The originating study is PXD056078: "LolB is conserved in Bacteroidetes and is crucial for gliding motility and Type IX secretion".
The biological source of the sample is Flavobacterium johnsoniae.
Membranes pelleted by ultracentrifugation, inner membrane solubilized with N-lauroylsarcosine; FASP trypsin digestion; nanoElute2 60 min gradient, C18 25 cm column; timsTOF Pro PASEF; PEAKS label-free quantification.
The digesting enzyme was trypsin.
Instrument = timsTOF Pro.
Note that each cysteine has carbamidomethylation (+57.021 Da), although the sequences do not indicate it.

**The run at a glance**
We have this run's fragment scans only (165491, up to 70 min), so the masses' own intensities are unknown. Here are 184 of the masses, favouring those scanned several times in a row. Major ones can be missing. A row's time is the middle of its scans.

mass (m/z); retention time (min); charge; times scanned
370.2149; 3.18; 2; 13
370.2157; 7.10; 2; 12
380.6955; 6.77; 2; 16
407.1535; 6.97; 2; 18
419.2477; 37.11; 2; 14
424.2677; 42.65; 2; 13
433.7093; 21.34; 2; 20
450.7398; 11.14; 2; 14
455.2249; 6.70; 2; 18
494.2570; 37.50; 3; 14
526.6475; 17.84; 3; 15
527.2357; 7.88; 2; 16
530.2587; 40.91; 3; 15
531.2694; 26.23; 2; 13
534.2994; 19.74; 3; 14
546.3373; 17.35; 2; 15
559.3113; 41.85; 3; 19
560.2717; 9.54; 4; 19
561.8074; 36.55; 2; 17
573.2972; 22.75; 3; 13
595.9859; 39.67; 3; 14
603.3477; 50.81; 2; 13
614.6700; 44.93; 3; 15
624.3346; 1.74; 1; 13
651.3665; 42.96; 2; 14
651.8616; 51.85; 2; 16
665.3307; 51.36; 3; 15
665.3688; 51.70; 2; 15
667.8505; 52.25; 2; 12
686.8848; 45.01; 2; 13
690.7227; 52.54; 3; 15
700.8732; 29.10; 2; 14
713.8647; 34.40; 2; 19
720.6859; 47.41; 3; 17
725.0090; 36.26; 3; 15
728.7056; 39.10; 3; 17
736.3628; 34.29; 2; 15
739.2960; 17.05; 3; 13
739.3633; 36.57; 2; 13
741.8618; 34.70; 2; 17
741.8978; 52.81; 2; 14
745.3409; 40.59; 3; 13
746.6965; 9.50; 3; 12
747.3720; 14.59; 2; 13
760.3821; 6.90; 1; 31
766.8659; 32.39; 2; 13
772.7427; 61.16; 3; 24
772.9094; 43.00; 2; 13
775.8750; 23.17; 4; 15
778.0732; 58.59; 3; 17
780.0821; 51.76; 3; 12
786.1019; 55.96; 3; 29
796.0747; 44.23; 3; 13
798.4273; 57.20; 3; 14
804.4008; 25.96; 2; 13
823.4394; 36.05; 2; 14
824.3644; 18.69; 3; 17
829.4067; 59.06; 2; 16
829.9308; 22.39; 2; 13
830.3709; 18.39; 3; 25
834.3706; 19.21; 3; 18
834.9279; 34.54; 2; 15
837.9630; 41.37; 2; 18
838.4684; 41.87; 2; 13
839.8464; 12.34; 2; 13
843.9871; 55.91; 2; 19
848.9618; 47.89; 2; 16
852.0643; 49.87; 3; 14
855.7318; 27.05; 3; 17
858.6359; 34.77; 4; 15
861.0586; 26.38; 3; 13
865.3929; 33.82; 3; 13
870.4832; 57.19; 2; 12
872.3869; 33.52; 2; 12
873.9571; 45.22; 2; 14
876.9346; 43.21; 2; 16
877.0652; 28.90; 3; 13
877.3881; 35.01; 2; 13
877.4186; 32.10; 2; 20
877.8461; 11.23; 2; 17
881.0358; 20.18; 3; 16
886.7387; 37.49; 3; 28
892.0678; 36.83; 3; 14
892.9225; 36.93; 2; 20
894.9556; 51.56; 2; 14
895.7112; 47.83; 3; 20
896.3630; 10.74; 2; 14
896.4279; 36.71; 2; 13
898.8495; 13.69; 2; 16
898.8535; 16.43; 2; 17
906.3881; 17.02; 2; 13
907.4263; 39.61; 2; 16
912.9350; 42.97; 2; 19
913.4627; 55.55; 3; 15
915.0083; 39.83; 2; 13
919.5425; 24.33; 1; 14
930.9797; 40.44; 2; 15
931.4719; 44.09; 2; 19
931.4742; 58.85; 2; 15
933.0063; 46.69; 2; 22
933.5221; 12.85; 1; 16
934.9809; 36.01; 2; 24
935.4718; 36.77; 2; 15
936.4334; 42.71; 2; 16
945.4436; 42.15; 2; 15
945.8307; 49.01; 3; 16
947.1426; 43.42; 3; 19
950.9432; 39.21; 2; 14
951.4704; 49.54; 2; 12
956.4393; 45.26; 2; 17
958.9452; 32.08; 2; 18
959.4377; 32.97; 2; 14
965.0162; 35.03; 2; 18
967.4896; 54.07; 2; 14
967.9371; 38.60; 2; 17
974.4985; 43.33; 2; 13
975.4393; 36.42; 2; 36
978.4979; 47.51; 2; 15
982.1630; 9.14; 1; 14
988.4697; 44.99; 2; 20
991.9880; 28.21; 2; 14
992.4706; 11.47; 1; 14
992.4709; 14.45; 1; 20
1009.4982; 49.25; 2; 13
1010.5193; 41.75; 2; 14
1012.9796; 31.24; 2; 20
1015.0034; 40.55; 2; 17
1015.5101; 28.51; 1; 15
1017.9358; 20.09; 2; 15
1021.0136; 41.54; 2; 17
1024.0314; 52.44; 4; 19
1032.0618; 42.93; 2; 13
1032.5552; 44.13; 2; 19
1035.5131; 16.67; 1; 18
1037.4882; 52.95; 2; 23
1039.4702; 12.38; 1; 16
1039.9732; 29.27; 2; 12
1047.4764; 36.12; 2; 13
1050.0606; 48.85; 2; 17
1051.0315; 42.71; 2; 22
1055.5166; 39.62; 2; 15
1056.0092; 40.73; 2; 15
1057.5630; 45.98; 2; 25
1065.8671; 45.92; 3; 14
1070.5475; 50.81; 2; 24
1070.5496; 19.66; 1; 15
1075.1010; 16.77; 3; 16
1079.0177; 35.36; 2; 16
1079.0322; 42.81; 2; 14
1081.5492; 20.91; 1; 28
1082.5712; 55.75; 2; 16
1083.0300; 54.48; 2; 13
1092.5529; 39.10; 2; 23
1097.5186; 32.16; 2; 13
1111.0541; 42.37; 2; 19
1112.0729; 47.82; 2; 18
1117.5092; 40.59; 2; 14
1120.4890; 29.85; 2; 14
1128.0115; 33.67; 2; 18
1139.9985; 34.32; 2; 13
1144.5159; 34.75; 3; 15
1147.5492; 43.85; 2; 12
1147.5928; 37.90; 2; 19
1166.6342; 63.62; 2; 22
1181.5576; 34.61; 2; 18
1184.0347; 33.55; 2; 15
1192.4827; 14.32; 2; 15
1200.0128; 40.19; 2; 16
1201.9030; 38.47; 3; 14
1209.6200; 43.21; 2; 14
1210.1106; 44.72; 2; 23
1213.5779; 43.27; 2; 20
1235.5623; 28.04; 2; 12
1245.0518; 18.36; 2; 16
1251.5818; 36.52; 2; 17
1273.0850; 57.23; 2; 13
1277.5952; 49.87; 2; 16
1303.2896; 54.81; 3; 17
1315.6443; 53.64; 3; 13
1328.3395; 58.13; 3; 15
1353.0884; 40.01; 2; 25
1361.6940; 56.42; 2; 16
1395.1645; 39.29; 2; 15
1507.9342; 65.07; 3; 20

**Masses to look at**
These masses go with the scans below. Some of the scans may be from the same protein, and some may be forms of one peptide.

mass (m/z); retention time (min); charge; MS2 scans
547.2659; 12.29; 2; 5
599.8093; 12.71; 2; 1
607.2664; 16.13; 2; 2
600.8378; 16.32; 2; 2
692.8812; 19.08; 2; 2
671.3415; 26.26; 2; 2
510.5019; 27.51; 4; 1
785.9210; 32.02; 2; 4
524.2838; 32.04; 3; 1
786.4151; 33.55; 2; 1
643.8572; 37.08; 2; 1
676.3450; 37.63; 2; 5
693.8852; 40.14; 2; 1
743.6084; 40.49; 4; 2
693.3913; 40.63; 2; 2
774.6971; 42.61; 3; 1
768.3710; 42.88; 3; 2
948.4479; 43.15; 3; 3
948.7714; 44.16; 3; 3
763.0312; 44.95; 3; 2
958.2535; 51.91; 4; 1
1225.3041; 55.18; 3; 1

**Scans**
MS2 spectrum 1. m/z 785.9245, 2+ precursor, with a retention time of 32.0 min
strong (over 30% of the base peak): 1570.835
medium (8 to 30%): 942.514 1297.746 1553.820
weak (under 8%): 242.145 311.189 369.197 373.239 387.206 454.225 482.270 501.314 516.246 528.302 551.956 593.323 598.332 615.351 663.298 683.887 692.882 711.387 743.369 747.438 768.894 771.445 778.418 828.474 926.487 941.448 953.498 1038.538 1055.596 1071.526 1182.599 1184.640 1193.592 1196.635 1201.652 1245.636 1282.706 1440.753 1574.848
ID: WSIELNGGVNKPTR [almost certain, 99%]
Protein: OmpA-OmpF porin, OOP family (SAMN05444388_104169, A0A1M6V170)
Fragment assignments: b_3-H2O = 369.197, b_3 = 387.206, y_4 = 501.314, b_4 = 516.246, y_10^2+ = 528.302, y_5-NH3 = 598.332, y_5 = 615.351, y_13^2+ = 692.882, b_6 = 743.369, y_7 = 771.445, y_8 = 828.474, y_9 = 942.514, y_10 = 1055.596, y_11 = 1184.640, prec = 1570.835

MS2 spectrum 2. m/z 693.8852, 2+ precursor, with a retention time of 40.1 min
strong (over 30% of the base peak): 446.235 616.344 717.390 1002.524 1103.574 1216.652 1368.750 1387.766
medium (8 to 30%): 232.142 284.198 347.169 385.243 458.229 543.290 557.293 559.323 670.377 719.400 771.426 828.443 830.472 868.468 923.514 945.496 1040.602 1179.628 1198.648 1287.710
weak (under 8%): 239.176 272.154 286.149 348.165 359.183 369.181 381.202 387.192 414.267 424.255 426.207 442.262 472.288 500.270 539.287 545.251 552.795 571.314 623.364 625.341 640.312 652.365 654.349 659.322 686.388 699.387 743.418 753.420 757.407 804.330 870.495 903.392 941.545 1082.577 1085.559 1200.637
ID: VALTGDLTGIVN[Deamidated]GR [almost certain, 99%]
Protein: OmpA-OmpF porin, OOP family (SAMN05444388_104169, A0A1M6V170)
Fragment assignments: y_2 = 232.142, b_3 = 284.198, y_3 = 347.169, b_4 = 385.243, b_5-H2O = 424.255, b_5 = 442.262, y_4 = 446.235, b_6-H2O = 539.287, y_11-H2O^2+ = 543.290, b_6 = 557.293, y_5 = 559.323, y_6 = 616.344, b_7-H2O = 652.365, b_7 = 670.377, y_7-H2O = 699.387, y_7 = 717.390, b_8-H2O = 753.420, b_8 = 771.426, b_9 = 828.443, y_8 = 830.472, b_10-H2O = 923.514, b_10 = 941.545, y_9 = 945.496, y_10 = 1002.524, b_11 = 1040.602, y_11-H2O = 1085.559, y_11 = 1103.574, y_12-H2O = 1198.648, y_12 = 1216.652, y_13 = 1287.710

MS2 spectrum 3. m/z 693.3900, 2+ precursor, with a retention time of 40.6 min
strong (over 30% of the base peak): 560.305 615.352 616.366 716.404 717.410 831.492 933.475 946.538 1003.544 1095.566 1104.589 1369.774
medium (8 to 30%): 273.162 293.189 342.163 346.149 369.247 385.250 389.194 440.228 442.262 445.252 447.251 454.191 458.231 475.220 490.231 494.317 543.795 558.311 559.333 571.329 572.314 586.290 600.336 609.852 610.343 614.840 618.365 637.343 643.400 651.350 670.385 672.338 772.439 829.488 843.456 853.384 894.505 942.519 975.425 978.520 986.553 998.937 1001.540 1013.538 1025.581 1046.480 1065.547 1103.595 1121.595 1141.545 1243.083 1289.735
Against scan 2, the neutral mass is about 0.99 Da lighter. Shared peaks include that scan's b_4, b_5 and b_7. Shifted by that mass: scan 2's y_4 to 445.252, y_6 to 615.352, y_7 to 716.404, y_8 to 829.488, y_10 to 1001.540.
ID: VALTGDLTGIVNGR [highly likely, 90%]
Protein: OmpA-OmpF porin, OOP family (SAMN05444388_104169, A0A1M6V170)
Fragment assignments: b_4 = 385.250, b_5 = 442.262, y_4 = 445.252, y_6 = 615.352, b_7 = 670.385, y_7 = 716.404, y_8 = 829.488, y_10 = 1001.540

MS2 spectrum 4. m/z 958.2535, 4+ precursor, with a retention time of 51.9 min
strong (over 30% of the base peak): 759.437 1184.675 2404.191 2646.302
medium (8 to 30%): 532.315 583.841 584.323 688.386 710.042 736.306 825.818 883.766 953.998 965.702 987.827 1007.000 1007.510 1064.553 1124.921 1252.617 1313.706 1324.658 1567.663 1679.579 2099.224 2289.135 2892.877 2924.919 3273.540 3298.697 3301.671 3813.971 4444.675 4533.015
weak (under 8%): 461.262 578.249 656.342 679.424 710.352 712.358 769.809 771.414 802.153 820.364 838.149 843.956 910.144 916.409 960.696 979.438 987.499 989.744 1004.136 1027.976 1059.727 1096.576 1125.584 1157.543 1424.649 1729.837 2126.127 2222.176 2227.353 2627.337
ID: RVDLIETGLIDSDKDGVADLYDLEPNTIAGVAVNTK [highly likely, 90%]
Protein: OmpA-OmpF porin, OOP family (SAMN05444388_104169, A0A1M6V170)
Fragment assignments: y_5 = 532.315, y_12-H2O^2+ = 583.841, y_12-NH3^2+ = 584.323, y_7 = 688.386, y_8 = 759.437, y_15^2+ = 771.414, prec-NH3^4+ = 953.998, b_19^2+ = 1007.000, b_19^2+ iso1 = 1007.510, y_12 = 1184.675, y_13 = 1313.706, b_20 = 2126.127, b_21 = 2289.135, b_22 = 2404.191, b_24 = 2646.302, b_31 = 3298.697

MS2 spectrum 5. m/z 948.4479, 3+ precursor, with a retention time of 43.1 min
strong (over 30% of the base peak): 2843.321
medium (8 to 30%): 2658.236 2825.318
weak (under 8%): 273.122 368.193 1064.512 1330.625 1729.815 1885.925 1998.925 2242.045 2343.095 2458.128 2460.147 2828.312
ID: GQSIDTNQNGVPDELESYLDKTYEK [highly likely, 90%]
Protein: OmpA-OmpF porin, OOP family (SAMN05444388_104169, A0A1M6V170)
Fragment assignments: b_3 = 273.122, b_4-H2O = 368.193, y_18^2+ = 1064.512, y_14 = 1729.815, y_16 = 1885.925, y_19 = 2242.045, y_20 = 2343.095, y_21 = 2458.128, y_23 = 2658.236, prec = 2843.321

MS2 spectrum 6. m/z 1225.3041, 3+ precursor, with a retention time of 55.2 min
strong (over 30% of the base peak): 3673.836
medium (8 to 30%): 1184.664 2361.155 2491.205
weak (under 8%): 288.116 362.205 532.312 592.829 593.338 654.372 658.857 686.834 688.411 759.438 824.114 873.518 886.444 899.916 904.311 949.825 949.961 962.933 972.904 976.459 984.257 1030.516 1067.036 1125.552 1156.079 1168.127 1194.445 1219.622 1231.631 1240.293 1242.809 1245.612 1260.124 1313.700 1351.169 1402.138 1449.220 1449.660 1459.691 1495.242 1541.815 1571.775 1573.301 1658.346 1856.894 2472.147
Relative to scan 4, the neutral mass is about 156.09 Da lighter. Recurring here: that scan's y_5, y_8, y_12 and y_13.
ID: VDLIETGLIDSDKDGVADLYDLEPNTIAGVAVNTK [highly likely, 90%]
Protein: OmpA-OmpF porin, OOP family (SAMN05444388_104169, A0A1M6V170)
Fragment assignments: y_3 = 362.205, y_5 = 532.312, y_12^2+ = 592.829, y_7 = 688.411, y_8 = 759.438, b_20^2+ = 1067.036, y_12 = 1184.664, prec-NH3^3+ = 1219.622, b_23^2+ = 1245.612, y_13 = 1313.700, b_25^2+ = 1351.169, b_27-H2O^2+ = 1449.220, y_15 = 1541.815, b_15 = 1571.775, b_18 = 1856.894, b_22 = 2361.155

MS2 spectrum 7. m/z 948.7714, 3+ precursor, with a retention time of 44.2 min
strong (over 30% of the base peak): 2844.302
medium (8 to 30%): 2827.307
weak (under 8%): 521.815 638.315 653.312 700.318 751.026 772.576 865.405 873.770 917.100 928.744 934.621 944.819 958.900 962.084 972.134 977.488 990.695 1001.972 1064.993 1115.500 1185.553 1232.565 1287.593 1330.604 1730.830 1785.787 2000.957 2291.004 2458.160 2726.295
ID: GQSIDTNQN[Deamidated]GVPDELESYLDKTYEK [about even, 50%]
Protein: OmpA-OmpF porin, OOP family (SAMN05444388_104169, A0A1M6V170), if the peptide is right
Fragment assignments: y_10^2+ = 638.315, y_14^2+ = 865.405, y_18^2+ = 1064.993, b_11 = 1115.500, b_17 = 1785.787, y_17 = 2000.957, prec = 2844.302

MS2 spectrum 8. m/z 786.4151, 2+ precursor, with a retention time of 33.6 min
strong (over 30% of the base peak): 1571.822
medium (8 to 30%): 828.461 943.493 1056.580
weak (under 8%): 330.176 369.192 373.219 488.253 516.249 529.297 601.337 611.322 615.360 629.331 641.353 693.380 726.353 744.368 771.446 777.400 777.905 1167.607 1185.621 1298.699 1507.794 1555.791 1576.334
Compared with scan 1, the neutral mass is about 0.98 Da heavier. Shared peaks include that scan's b_4, y_5, y_7 and y_8. Shifted by that mass, divided by the ion's charge: that scan's b_6 to 744.368, y_9 to 943.493, y_10 to 1056.580, y_11 to 1185.621, y_13^2+ to 693.380.
ID: WSIELN[Deamidated]GGVNKPTR [almost certain, 99%]
Protein: OmpA-OmpF porin, OOP family (SAMN05444388_104169, A0A1M6V170)
Fragment assignments: b_3-H2O = 369.192, y_3 = 373.219, a_4 = 488.253, b_4 = 516.249, a_5 = 601.337, b_5-H2O = 611.322, y_5 = 615.360, b_5 = 629.331, y_12-NH3^2+ = 641.353, y_13^2+ = 693.380, b_6-H2O = 726.353, b_6 = 744.368, y_7 = 771.446, prec-H2O^2+ = 777.400, prec-NH3^2+ = 777.905, y_8 = 828.461, y_9 = 943.493, y_10 = 1056.580, y_11-H2O = 1167.607, y_11 = 1185.621, y_12 = 1298.699, prec = 1571.822

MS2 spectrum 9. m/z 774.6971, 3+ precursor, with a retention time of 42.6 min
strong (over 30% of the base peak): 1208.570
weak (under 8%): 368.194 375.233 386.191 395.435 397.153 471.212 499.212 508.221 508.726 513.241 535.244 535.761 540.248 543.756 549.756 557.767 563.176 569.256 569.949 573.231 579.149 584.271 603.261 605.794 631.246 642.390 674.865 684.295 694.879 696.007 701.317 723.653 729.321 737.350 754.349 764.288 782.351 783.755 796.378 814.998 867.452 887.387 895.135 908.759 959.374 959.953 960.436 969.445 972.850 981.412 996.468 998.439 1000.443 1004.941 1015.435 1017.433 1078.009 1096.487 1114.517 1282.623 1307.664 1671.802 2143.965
ID: GQSIDTNQNGVPDELESYLDK [about even, 60%]
Protein: OmpA-OmpF porin, OOP family (SAMN05444388_104169, A0A1M6V170), if the peptide is right
Fragment assignments: b_4-H2O = 368.194, b_6-H2O = 584.271, y_6 = 754.349, y_7 = 867.452, y_17-H2O^2+ = 959.953, y_17-NH3^2+ = 960.436, b_10 = 1015.435, b_11-H2O = 1096.487, b_11 = 1114.517, y_10 = 1208.570

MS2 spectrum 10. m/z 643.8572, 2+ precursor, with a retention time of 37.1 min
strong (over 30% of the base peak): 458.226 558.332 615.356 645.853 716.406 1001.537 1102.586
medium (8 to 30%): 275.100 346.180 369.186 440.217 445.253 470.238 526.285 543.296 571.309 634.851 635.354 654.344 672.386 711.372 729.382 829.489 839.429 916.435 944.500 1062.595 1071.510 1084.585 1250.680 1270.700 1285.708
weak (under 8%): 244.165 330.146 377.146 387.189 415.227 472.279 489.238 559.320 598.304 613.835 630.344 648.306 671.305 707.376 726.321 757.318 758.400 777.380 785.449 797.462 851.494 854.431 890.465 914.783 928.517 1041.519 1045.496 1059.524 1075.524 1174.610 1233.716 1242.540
Against scan 3, the neutral mass is about 99.07 Da lighter. Shared peaks include scan 3's y_4, y_6, y_7, y_8 and y_10. Shifted by that mass: scan 3's b_7 to 571.309 (b_6 here).
ID: ALTGDLTGIVNGR [almost certain, 99%]
Protein: OmpA-OmpF porin, OOP family (SAMN05444388_104169, A0A1M6V170)
Fragment assignments: y_3 = 346.180, int(LTGD) = 387.189, b_5-H2O = 440.217, y_4 = 445.253, b_5 = 458.226, y_5 = 558.332, b_6 = 571.309, y_6 = 615.356, prec-H2O^2+ = 634.851, prec-NH3^2+ = 635.354, b_7-H2O = 654.344, b_8-H2O = 711.372, y_7 = 716.406, b_8 = 729.382, y_8 = 829.489, y_10 = 1001.537, y_11-H2O = 1084.585, y_11 = 1102.586

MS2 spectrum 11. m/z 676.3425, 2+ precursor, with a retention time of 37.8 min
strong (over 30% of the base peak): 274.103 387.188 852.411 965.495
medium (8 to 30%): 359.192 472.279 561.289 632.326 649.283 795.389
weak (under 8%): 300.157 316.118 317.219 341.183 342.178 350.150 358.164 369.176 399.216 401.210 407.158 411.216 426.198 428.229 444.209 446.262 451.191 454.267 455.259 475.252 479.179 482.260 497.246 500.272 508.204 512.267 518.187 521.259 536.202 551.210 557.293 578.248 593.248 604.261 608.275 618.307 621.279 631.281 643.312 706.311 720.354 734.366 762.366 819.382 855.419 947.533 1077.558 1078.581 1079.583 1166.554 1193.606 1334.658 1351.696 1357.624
ID: SADIIGYADEIGK [almost certain, 99%]
Protein: OmpA-OmpF porin, OOP family (SAMN05444388_104169, A0A1M6V170)
Fragment assignments: b_3 = 274.103, int(ADI) = 300.157, y_3 = 317.219, int(DEI) = 358.164, a_4 = 359.192, b_4-H2O = 369.176, b_4 = 387.188, int(GYAD) = 407.158, y_4 = 446.262, a_5 = 472.279, int(YADE) = 479.179, b_5-H2O = 482.260, b_5 = 500.272, b_6 = 557.293, y_5 = 561.289, y_6 = 632.326, b_7 = 720.354, y_7 = 795.389, y_8 = 852.411, y_9 = 965.495, y_10 = 1078.581, y_11 = 1193.606

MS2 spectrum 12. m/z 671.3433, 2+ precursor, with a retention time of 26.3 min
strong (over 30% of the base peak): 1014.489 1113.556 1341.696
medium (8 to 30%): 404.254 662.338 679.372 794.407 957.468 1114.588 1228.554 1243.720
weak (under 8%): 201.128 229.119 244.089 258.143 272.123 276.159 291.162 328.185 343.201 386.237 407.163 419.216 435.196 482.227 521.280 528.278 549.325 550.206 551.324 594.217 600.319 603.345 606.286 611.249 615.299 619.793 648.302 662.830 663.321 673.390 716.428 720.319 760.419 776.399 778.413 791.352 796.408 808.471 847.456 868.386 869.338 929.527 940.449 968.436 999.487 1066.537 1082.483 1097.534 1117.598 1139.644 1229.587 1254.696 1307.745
ID: LDVGYDQFKEK [almost certain, 99%]
Protein: OmpA-OmpF porin, OOP family (SAMN05444388_104169, A0A1M6V170)
Fragment assignments: b_2 = 229.119, y_2-H2O = 258.143, int(DVG) = 272.123, y_2 = 276.159, b_3 = 328.185, y_3-H2O = 386.237, y_3 = 404.254, y_4 = 551.324, y_10-NH3^2+ = 606.286, prec-H2O^2+ = 662.338, prec-NH3^2+ = 662.830, y_5 = 679.372, y_6-H2O = 776.399, b_7 = 791.352, y_6 = 794.407, y_7-NH3 = 940.449, y_7 = 957.468, y_8 = 1014.489, b_9 = 1066.537, y_9 = 1113.556
Likely interfering peptide: VKDANVINTIAGK, charge 2, m/z 671.89; its peaks: b_3 = 343.201, b_5 = 528.278, y_6 = 603.345, y_7 = 716.428, b_11 = 1139.644

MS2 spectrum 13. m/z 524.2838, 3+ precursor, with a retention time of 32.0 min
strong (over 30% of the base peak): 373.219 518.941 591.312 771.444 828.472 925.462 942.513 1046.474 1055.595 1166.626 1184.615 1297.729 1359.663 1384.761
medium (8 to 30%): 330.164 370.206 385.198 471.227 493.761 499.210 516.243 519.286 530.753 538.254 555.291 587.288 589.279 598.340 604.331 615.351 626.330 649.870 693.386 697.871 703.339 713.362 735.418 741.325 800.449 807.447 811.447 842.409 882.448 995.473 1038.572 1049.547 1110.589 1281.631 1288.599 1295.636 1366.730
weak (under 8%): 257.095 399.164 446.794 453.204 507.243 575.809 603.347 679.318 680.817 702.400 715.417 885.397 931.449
The same neutral mass as scan 1, at another charge and at about the same time. The peaks in common include that scan's b_4, y_5, y_7, y_8, y_9, y_10 and y_11.
ID: WSIELNGGVNKPTR [almost certain, 99%]
Protein: OmpA-OmpF porin, OOP family (SAMN05444388_104169, A0A1M6V170)
Fragment assignments: int(SIE) = 330.164, y_3 = 373.219, b_4 = 516.243, y_10-H2O^2+ = 519.286, b_11-NH3^2+ = 591.312, y_5-NH3 = 598.340, y_5 = 615.351, y_7 = 771.444, y_8-NH3 = 811.447, y_8 = 828.472, y_9 = 942.513, y_10-NH3 = 1038.572, y_10 = 1055.595, y_11-H2O = 1166.626, y_11 = 1184.615, y_12 = 1297.729, y_13-H2O = 1366.730, y_13 = 1384.761

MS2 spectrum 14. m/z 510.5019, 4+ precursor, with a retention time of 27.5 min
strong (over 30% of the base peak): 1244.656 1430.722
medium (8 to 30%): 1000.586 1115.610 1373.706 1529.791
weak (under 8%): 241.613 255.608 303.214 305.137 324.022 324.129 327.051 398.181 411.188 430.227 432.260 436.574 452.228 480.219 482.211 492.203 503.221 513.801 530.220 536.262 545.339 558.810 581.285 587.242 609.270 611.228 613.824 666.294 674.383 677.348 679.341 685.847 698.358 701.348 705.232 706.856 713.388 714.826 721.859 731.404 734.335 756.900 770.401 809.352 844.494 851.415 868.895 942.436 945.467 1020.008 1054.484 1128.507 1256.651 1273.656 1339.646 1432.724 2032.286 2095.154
ID: HADWVGEEDRIGELEKR [almost certain, 99%]
Protein: OmpA-OmpF porin, OOP family (SAMN05444388_104169, A0A1M6V170)
Fragment assignments: b_4^2+ = 255.608, y_2 = 303.214, b_5^2+ = 305.137, b_3 = 324.129, y_3 = 432.260, b_4-H2O = 492.203, int(EEDR) = 530.220, y_4 = 545.339, a_5 = 581.285, b_5 = 609.270, y_10-H2O^2+ = 613.824, b_6 = 666.294, y_5 = 674.383, y_12-H2O^2+ = 706.856, y_6-H2O = 713.388, y_6 = 731.404, y_7 = 844.494, b_15^2+ = 868.895, y_8 = 1000.586, y_9 = 1115.610, y_10 = 1244.656, y_11 = 1373.706, y_12 = 1430.722, y_13 = 1529.791

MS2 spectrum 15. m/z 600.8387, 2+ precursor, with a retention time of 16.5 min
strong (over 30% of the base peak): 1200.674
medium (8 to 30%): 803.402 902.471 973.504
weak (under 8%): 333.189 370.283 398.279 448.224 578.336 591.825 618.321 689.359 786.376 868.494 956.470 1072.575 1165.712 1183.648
ID: KVAVNAGIDASR [almost certain, 99%]
Protein: OmpA-OmpF porin, OOP family (SAMN05444388_104169, A0A1M6V170)
Fragment assignments: y_3 = 333.189, a_4 = 370.283, b_4 = 398.279, y_6 = 618.321, y_7 = 689.359, y_8-NH3 = 786.376, y_8 = 803.402, b_9 = 868.494, y_9 = 902.471, y_10 = 973.504, y_11 = 1072.575, prec = 1200.674

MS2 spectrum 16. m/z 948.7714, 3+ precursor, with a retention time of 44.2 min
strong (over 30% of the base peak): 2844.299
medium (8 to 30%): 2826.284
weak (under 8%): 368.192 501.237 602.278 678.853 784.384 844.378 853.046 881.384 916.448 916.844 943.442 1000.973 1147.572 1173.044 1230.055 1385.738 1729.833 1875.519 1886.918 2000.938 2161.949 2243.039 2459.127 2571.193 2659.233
ID: GQSIDTNQN[Deamidated]GVPDELESYLDKTYEK [about even, 45%]
Protein: OmpA-OmpF porin, OOP family (SAMN05444388_104169, A0A1M6V170), if the peptide is right
Fragment assignments: b_4-H2O = 368.192, b_5 = 501.237, b_6 = 602.278, b_8 = 844.378, y_16^2+ = 943.442, y_17^2+ = 1000.973, y_21^2+ = 1230.055, y_14 = 1729.833, y_17 = 2000.938, y_19 = 2243.039, y_21 = 2459.127, y_23 = 2659.233, prec = 2844.299

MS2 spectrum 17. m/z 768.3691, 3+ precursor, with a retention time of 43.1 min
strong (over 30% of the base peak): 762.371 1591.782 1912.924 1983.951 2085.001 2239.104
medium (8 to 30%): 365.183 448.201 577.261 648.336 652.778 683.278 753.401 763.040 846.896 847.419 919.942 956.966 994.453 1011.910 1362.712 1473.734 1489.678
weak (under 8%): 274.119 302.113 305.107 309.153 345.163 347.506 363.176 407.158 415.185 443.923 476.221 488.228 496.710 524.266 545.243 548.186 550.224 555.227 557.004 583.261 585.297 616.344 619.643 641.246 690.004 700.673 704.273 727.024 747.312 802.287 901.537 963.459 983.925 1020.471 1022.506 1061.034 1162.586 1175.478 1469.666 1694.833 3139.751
ID: AM[Oxidation]TAGYTTESLNFFHGDLGVR [highly likely, 90%]
Protein: OmpA-OmpF porin, OOP family (SAMN05444388_104169, A0A1M6V170)
Fragment assignments: b_3-H2O = 302.113, y_9^2+ = 524.266, y_6 = 616.344, y_7 = 753.401, prec-H2O^3+ = 762.371, y_16-NH3^2+ = 919.942, y_17^2+ = 956.966, y_13-NH3 = 1473.734, y_14 = 1591.782, y_17 = 1912.924, y_18 = 1983.951, y_19 = 2085.001

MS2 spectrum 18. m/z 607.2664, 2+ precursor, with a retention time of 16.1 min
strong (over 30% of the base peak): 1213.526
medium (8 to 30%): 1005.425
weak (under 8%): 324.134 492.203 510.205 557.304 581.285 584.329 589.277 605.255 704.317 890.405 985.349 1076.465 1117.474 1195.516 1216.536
Compared with scan 14, this peptide measures about 825.46 Da lighter. Shared peaks include that scan's b_3. Moved by the same mass: scan 14's y_12 to 605.255 (y_5 here), y_13 to 704.317 (y_6 here).
ID: HADWVGEEDR [almost certain, 99%]
Protein: OmpA-OmpF porin, OOP family (SAMN05444388_104169, A0A1M6V170)
Fragment assignments: b_3 = 324.134, b_4-H2O = 492.203, b_4 = 510.205, y_5 = 605.255, y_6 = 704.317, y_7 = 890.405, y_8 = 1005.425, y_9 = 1076.465, prec = 1213.526

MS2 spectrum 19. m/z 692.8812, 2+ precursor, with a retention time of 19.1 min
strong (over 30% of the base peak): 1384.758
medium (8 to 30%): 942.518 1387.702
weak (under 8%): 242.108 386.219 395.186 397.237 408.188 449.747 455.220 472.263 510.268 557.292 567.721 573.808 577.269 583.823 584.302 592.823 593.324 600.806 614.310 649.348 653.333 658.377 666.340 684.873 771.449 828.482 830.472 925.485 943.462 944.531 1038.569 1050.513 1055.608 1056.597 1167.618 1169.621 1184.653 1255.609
Against scan 13, the neutral mass is about 186.08 Da lighter. Recurring here: scan 13's y_7, y_8, y_9 and y_10.
ID: SIELNGGVNKPTR [highly likely, 90%]
Protein: OmpA-OmpF porin, OOP family (SAMN05444388_104169, A0A1M6V170)
Fragment assignments: b_5 = 557.292, y_11-H2O^2+ = 583.823, y_11-NH3^2+ = 584.302, y_11^2+ = 592.823, b_6 = 614.310, b_7-H2O = 653.333, y_7 = 771.449, y_8 = 828.482, y_9-NH3 = 925.485, y_9 = 942.518, y_10-NH3 = 1038.569, y_10 = 1055.608, y_11-NH3 = 1167.618, y_11 = 1184.653, prec = 1384.758

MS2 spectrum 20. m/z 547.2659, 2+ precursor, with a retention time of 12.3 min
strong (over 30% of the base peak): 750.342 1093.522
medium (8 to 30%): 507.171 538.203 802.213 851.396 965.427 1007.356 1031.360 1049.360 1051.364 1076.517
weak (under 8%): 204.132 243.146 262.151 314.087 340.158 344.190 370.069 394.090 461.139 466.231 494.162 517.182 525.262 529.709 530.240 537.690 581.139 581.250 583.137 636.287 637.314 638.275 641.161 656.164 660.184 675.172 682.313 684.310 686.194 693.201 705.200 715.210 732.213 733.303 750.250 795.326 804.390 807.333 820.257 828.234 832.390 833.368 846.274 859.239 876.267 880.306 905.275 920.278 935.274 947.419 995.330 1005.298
ID: KNTPDFESR [almost certain, 98%]
Protein: OmpA-OmpF porin, OOP family (SAMN05444388_104169, A0A1M6V170)
Fragment assignments: b_2 = 243.146, y_2 = 262.151, b_3 = 344.190, y_6-NH3 = 733.303, y_6 = 750.342, a_7 = 804.390, b_7 = 832.390, y_7-H2O = 833.368, y_7 = 851.396, y_8-H2O = 947.419, y_8 = 965.427, prec = 1093.522

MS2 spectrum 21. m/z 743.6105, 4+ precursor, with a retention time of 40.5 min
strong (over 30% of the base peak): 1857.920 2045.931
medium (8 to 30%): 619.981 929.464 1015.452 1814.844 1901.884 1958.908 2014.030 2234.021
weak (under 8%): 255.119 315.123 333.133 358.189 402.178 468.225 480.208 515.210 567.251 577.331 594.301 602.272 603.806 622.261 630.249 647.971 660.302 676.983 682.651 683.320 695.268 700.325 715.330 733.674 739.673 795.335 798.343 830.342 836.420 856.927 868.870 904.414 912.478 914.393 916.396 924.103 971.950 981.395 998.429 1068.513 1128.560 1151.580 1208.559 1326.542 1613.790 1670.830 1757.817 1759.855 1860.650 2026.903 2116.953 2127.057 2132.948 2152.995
Against scan 5, this peptide measures about 128.09 Da heavier. Moved by the same mass, divided by the ion's charge: that scan's y_14 to 1857.920 (y_15 here), y_16 to 2014.030 (y_17 here), y_18^2+ to 1128.560 (y_19^2+ here).
ID: GQSIDTNQNGVPDELESYLDKTYEKK [about even, 60%]
Protein: OmpA-OmpF porin, OOP family (SAMN05444388_104169, A0A1M6V170), if the peptide is right
Fragment assignments: b_6 = 602.272, y_15^3+ = 619.981, y_15^2+ = 929.464, b_10-NH3 = 998.429, b_10 = 1015.452, y_19^2+ = 1128.560, y_15 = 1857.920, y_17 = 2014.030

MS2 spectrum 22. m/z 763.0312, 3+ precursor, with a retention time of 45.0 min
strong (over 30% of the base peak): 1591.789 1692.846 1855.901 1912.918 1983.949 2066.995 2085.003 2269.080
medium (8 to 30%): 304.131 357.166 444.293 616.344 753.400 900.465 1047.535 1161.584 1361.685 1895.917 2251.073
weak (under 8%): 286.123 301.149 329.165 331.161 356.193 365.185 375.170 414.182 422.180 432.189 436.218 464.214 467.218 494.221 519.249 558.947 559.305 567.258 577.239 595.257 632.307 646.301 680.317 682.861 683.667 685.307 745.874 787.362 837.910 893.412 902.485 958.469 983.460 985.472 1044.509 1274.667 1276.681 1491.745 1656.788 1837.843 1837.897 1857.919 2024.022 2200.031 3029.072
Relative to scan 17, the neutral mass is about 16.01 Da lighter. The peaks in common include that scan's y_6, y_7, y_14, y_17, y_18 and y_19.
ID: AMTAGYTTESLNFFHGDLGVR [almost certain, 99%]
Protein: OmpA-OmpF porin, OOP family (SAMN05444388_104169, A0A1M6V170)
Fragment assignments: b_3-H2O = 286.123, b_3 = 304.131, b_4 = 375.170, b_5-H2O = 414.182, b_5 = 432.189, y_4 = 444.293, a_6 = 567.258, b_6-H2O = 577.239, b_6 = 595.257, y_6 = 616.344, y_13^2+ = 745.874, y_7 = 753.400, y_15-H2O^2+ = 837.910, y_8 = 900.465, y_9 = 1047.535, y_10 = 1161.584, y_11 = 1274.667, y_12 = 1361.685, y_14 = 1591.789, y_15 = 1692.846, y_16-H2O = 1837.897, y_16 = 1855.901, y_17-NH3 = 1895.917, y_17 = 1912.918, y_18 = 1983.949, y_19-H2O = 2066.995, y_19 = 2085.003

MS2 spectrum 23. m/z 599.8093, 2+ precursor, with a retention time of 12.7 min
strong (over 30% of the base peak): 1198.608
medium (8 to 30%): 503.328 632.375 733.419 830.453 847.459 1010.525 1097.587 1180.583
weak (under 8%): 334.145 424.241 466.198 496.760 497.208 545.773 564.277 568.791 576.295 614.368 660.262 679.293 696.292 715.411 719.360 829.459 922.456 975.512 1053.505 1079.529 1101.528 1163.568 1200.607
ID: TSYNTELSRK [almost certain, 99%]
Protein: OmpA-OmpF porin, OOP family (SAMN05444388_104169, A0A1M6V170)
Fragment assignments: b_3-H2O = 334.145, y_7^2+ = 424.241, b_4 = 466.198, y_8-H2O^2+ = 496.760, y_4 = 503.328, y_5-H2O = 614.368, y_5 = 632.375, b_6 = 696.292, y_6-H2O = 715.411, y_6 = 733.419, y_7-H2O = 829.459, y_7-NH3 = 830.453, y_7 = 847.459, y_8 = 1010.525, y_9-H2O = 1079.529, prec = 1198.608

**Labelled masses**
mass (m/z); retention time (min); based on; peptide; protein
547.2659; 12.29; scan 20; KNTPDFESR; OmpA-OmpF porin, OOP family (A0A1M6V170)
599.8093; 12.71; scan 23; TSYNTELSRK; OmpA-OmpF porin, OOP family (A0A1M6V170)
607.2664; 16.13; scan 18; HADWVGEEDR; OmpA-OmpF porin, OOP family (A0A1M6V170)
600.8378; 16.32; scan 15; KVAVNAGIDASR; OmpA-OmpF porin, OOP family (A0A1M6V170)
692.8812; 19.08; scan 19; SIELNGGVNKPTR; OmpA-OmpF porin, OOP family (A0A1M6V170)
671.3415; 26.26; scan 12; LDVGYDQFKEK; OmpA-OmpF porin, OOP family (A0A1M6V170)
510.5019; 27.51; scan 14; HADWVGEEDRIGELEKR; OmpA-OmpF porin, OOP family (A0A1M6V170)
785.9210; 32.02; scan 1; WSIELNGGVNKPTR; OmpA-OmpF porin, OOP family (A0A1M6V170)
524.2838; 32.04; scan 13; WSIELNGGVNKPTR; OmpA-OmpF porin, OOP family (A0A1M6V170)
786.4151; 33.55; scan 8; WSIELN[Deamidated]GGVNKPTR; OmpA-OmpF porin, OOP family (A0A1M6V170)
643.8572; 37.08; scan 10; ALTGDLTGIVNGR; OmpA-OmpF porin, OOP family (A0A1M6V170)
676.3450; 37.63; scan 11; SADIIGYADEIGK; OmpA-OmpF porin, OOP family (A0A1M6V170)
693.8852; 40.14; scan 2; VALTGDLTGIVN[Deamidated]GR; OmpA-OmpF porin, OOP family (A0A1M6V170)
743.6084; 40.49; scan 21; GQSIDTNQNGVPDELESYLDKTYEKK (uncertain); OmpA-OmpF porin, OOP family (A0A1M6V170), if the peptide is right
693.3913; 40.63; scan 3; VALTGDLTGIVNGR; OmpA-OmpF porin, OOP family (A0A1M6V170)
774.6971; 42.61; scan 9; GQSIDTNQNGVPDELESYLDK (uncertain); OmpA-OmpF porin, OOP family (A0A1M6V170), if the peptide is right
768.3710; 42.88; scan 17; AM[Oxidation]TAGYTTESLNFFHGDLGVR; OmpA-OmpF porin, OOP family (A0A1M6V170)
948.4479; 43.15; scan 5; GQSIDTNQNGVPDELESYLDKTYEK; OmpA-OmpF porin, OOP family (A0A1M6V170)
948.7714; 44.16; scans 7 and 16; GQSIDTNQN[Deamidated]GVPDELESYLDKTYEK (uncertain); OmpA-OmpF porin, OOP family (A0A1M6V170), if the peptide is right
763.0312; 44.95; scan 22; AMTAGYTTESLNFFHGDLGVR; OmpA-OmpF porin, OOP family (A0A1M6V170)
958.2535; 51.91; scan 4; RVDLIETGLIDSDKDGVADLYDLEPNTIAGVAVNTK; OmpA-OmpF porin, OOP family (A0A1M6V170)
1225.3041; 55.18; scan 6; VDLIETGLIDSDKDGVADLYDLEPNTIAGVAVNTK; OmpA-OmpF porin, OOP family (A0A1M6V170)

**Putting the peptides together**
- Scans 1, 2, 3, 4, 5, 6, 8, 10, 11, 12, 13, 14, 15, 17, 18, 19, 20, 22 and 23: 15 peptides of OmpA-OmpF porin, OOP family (SAMN05444388_104169, A0A1M6V170). These scans cover residues 39-73, 84-103, 170-183, 220-296, 349-371 and 378-389 of its 420 residues. Scans 7, 9, 16 and 21 may belong here too.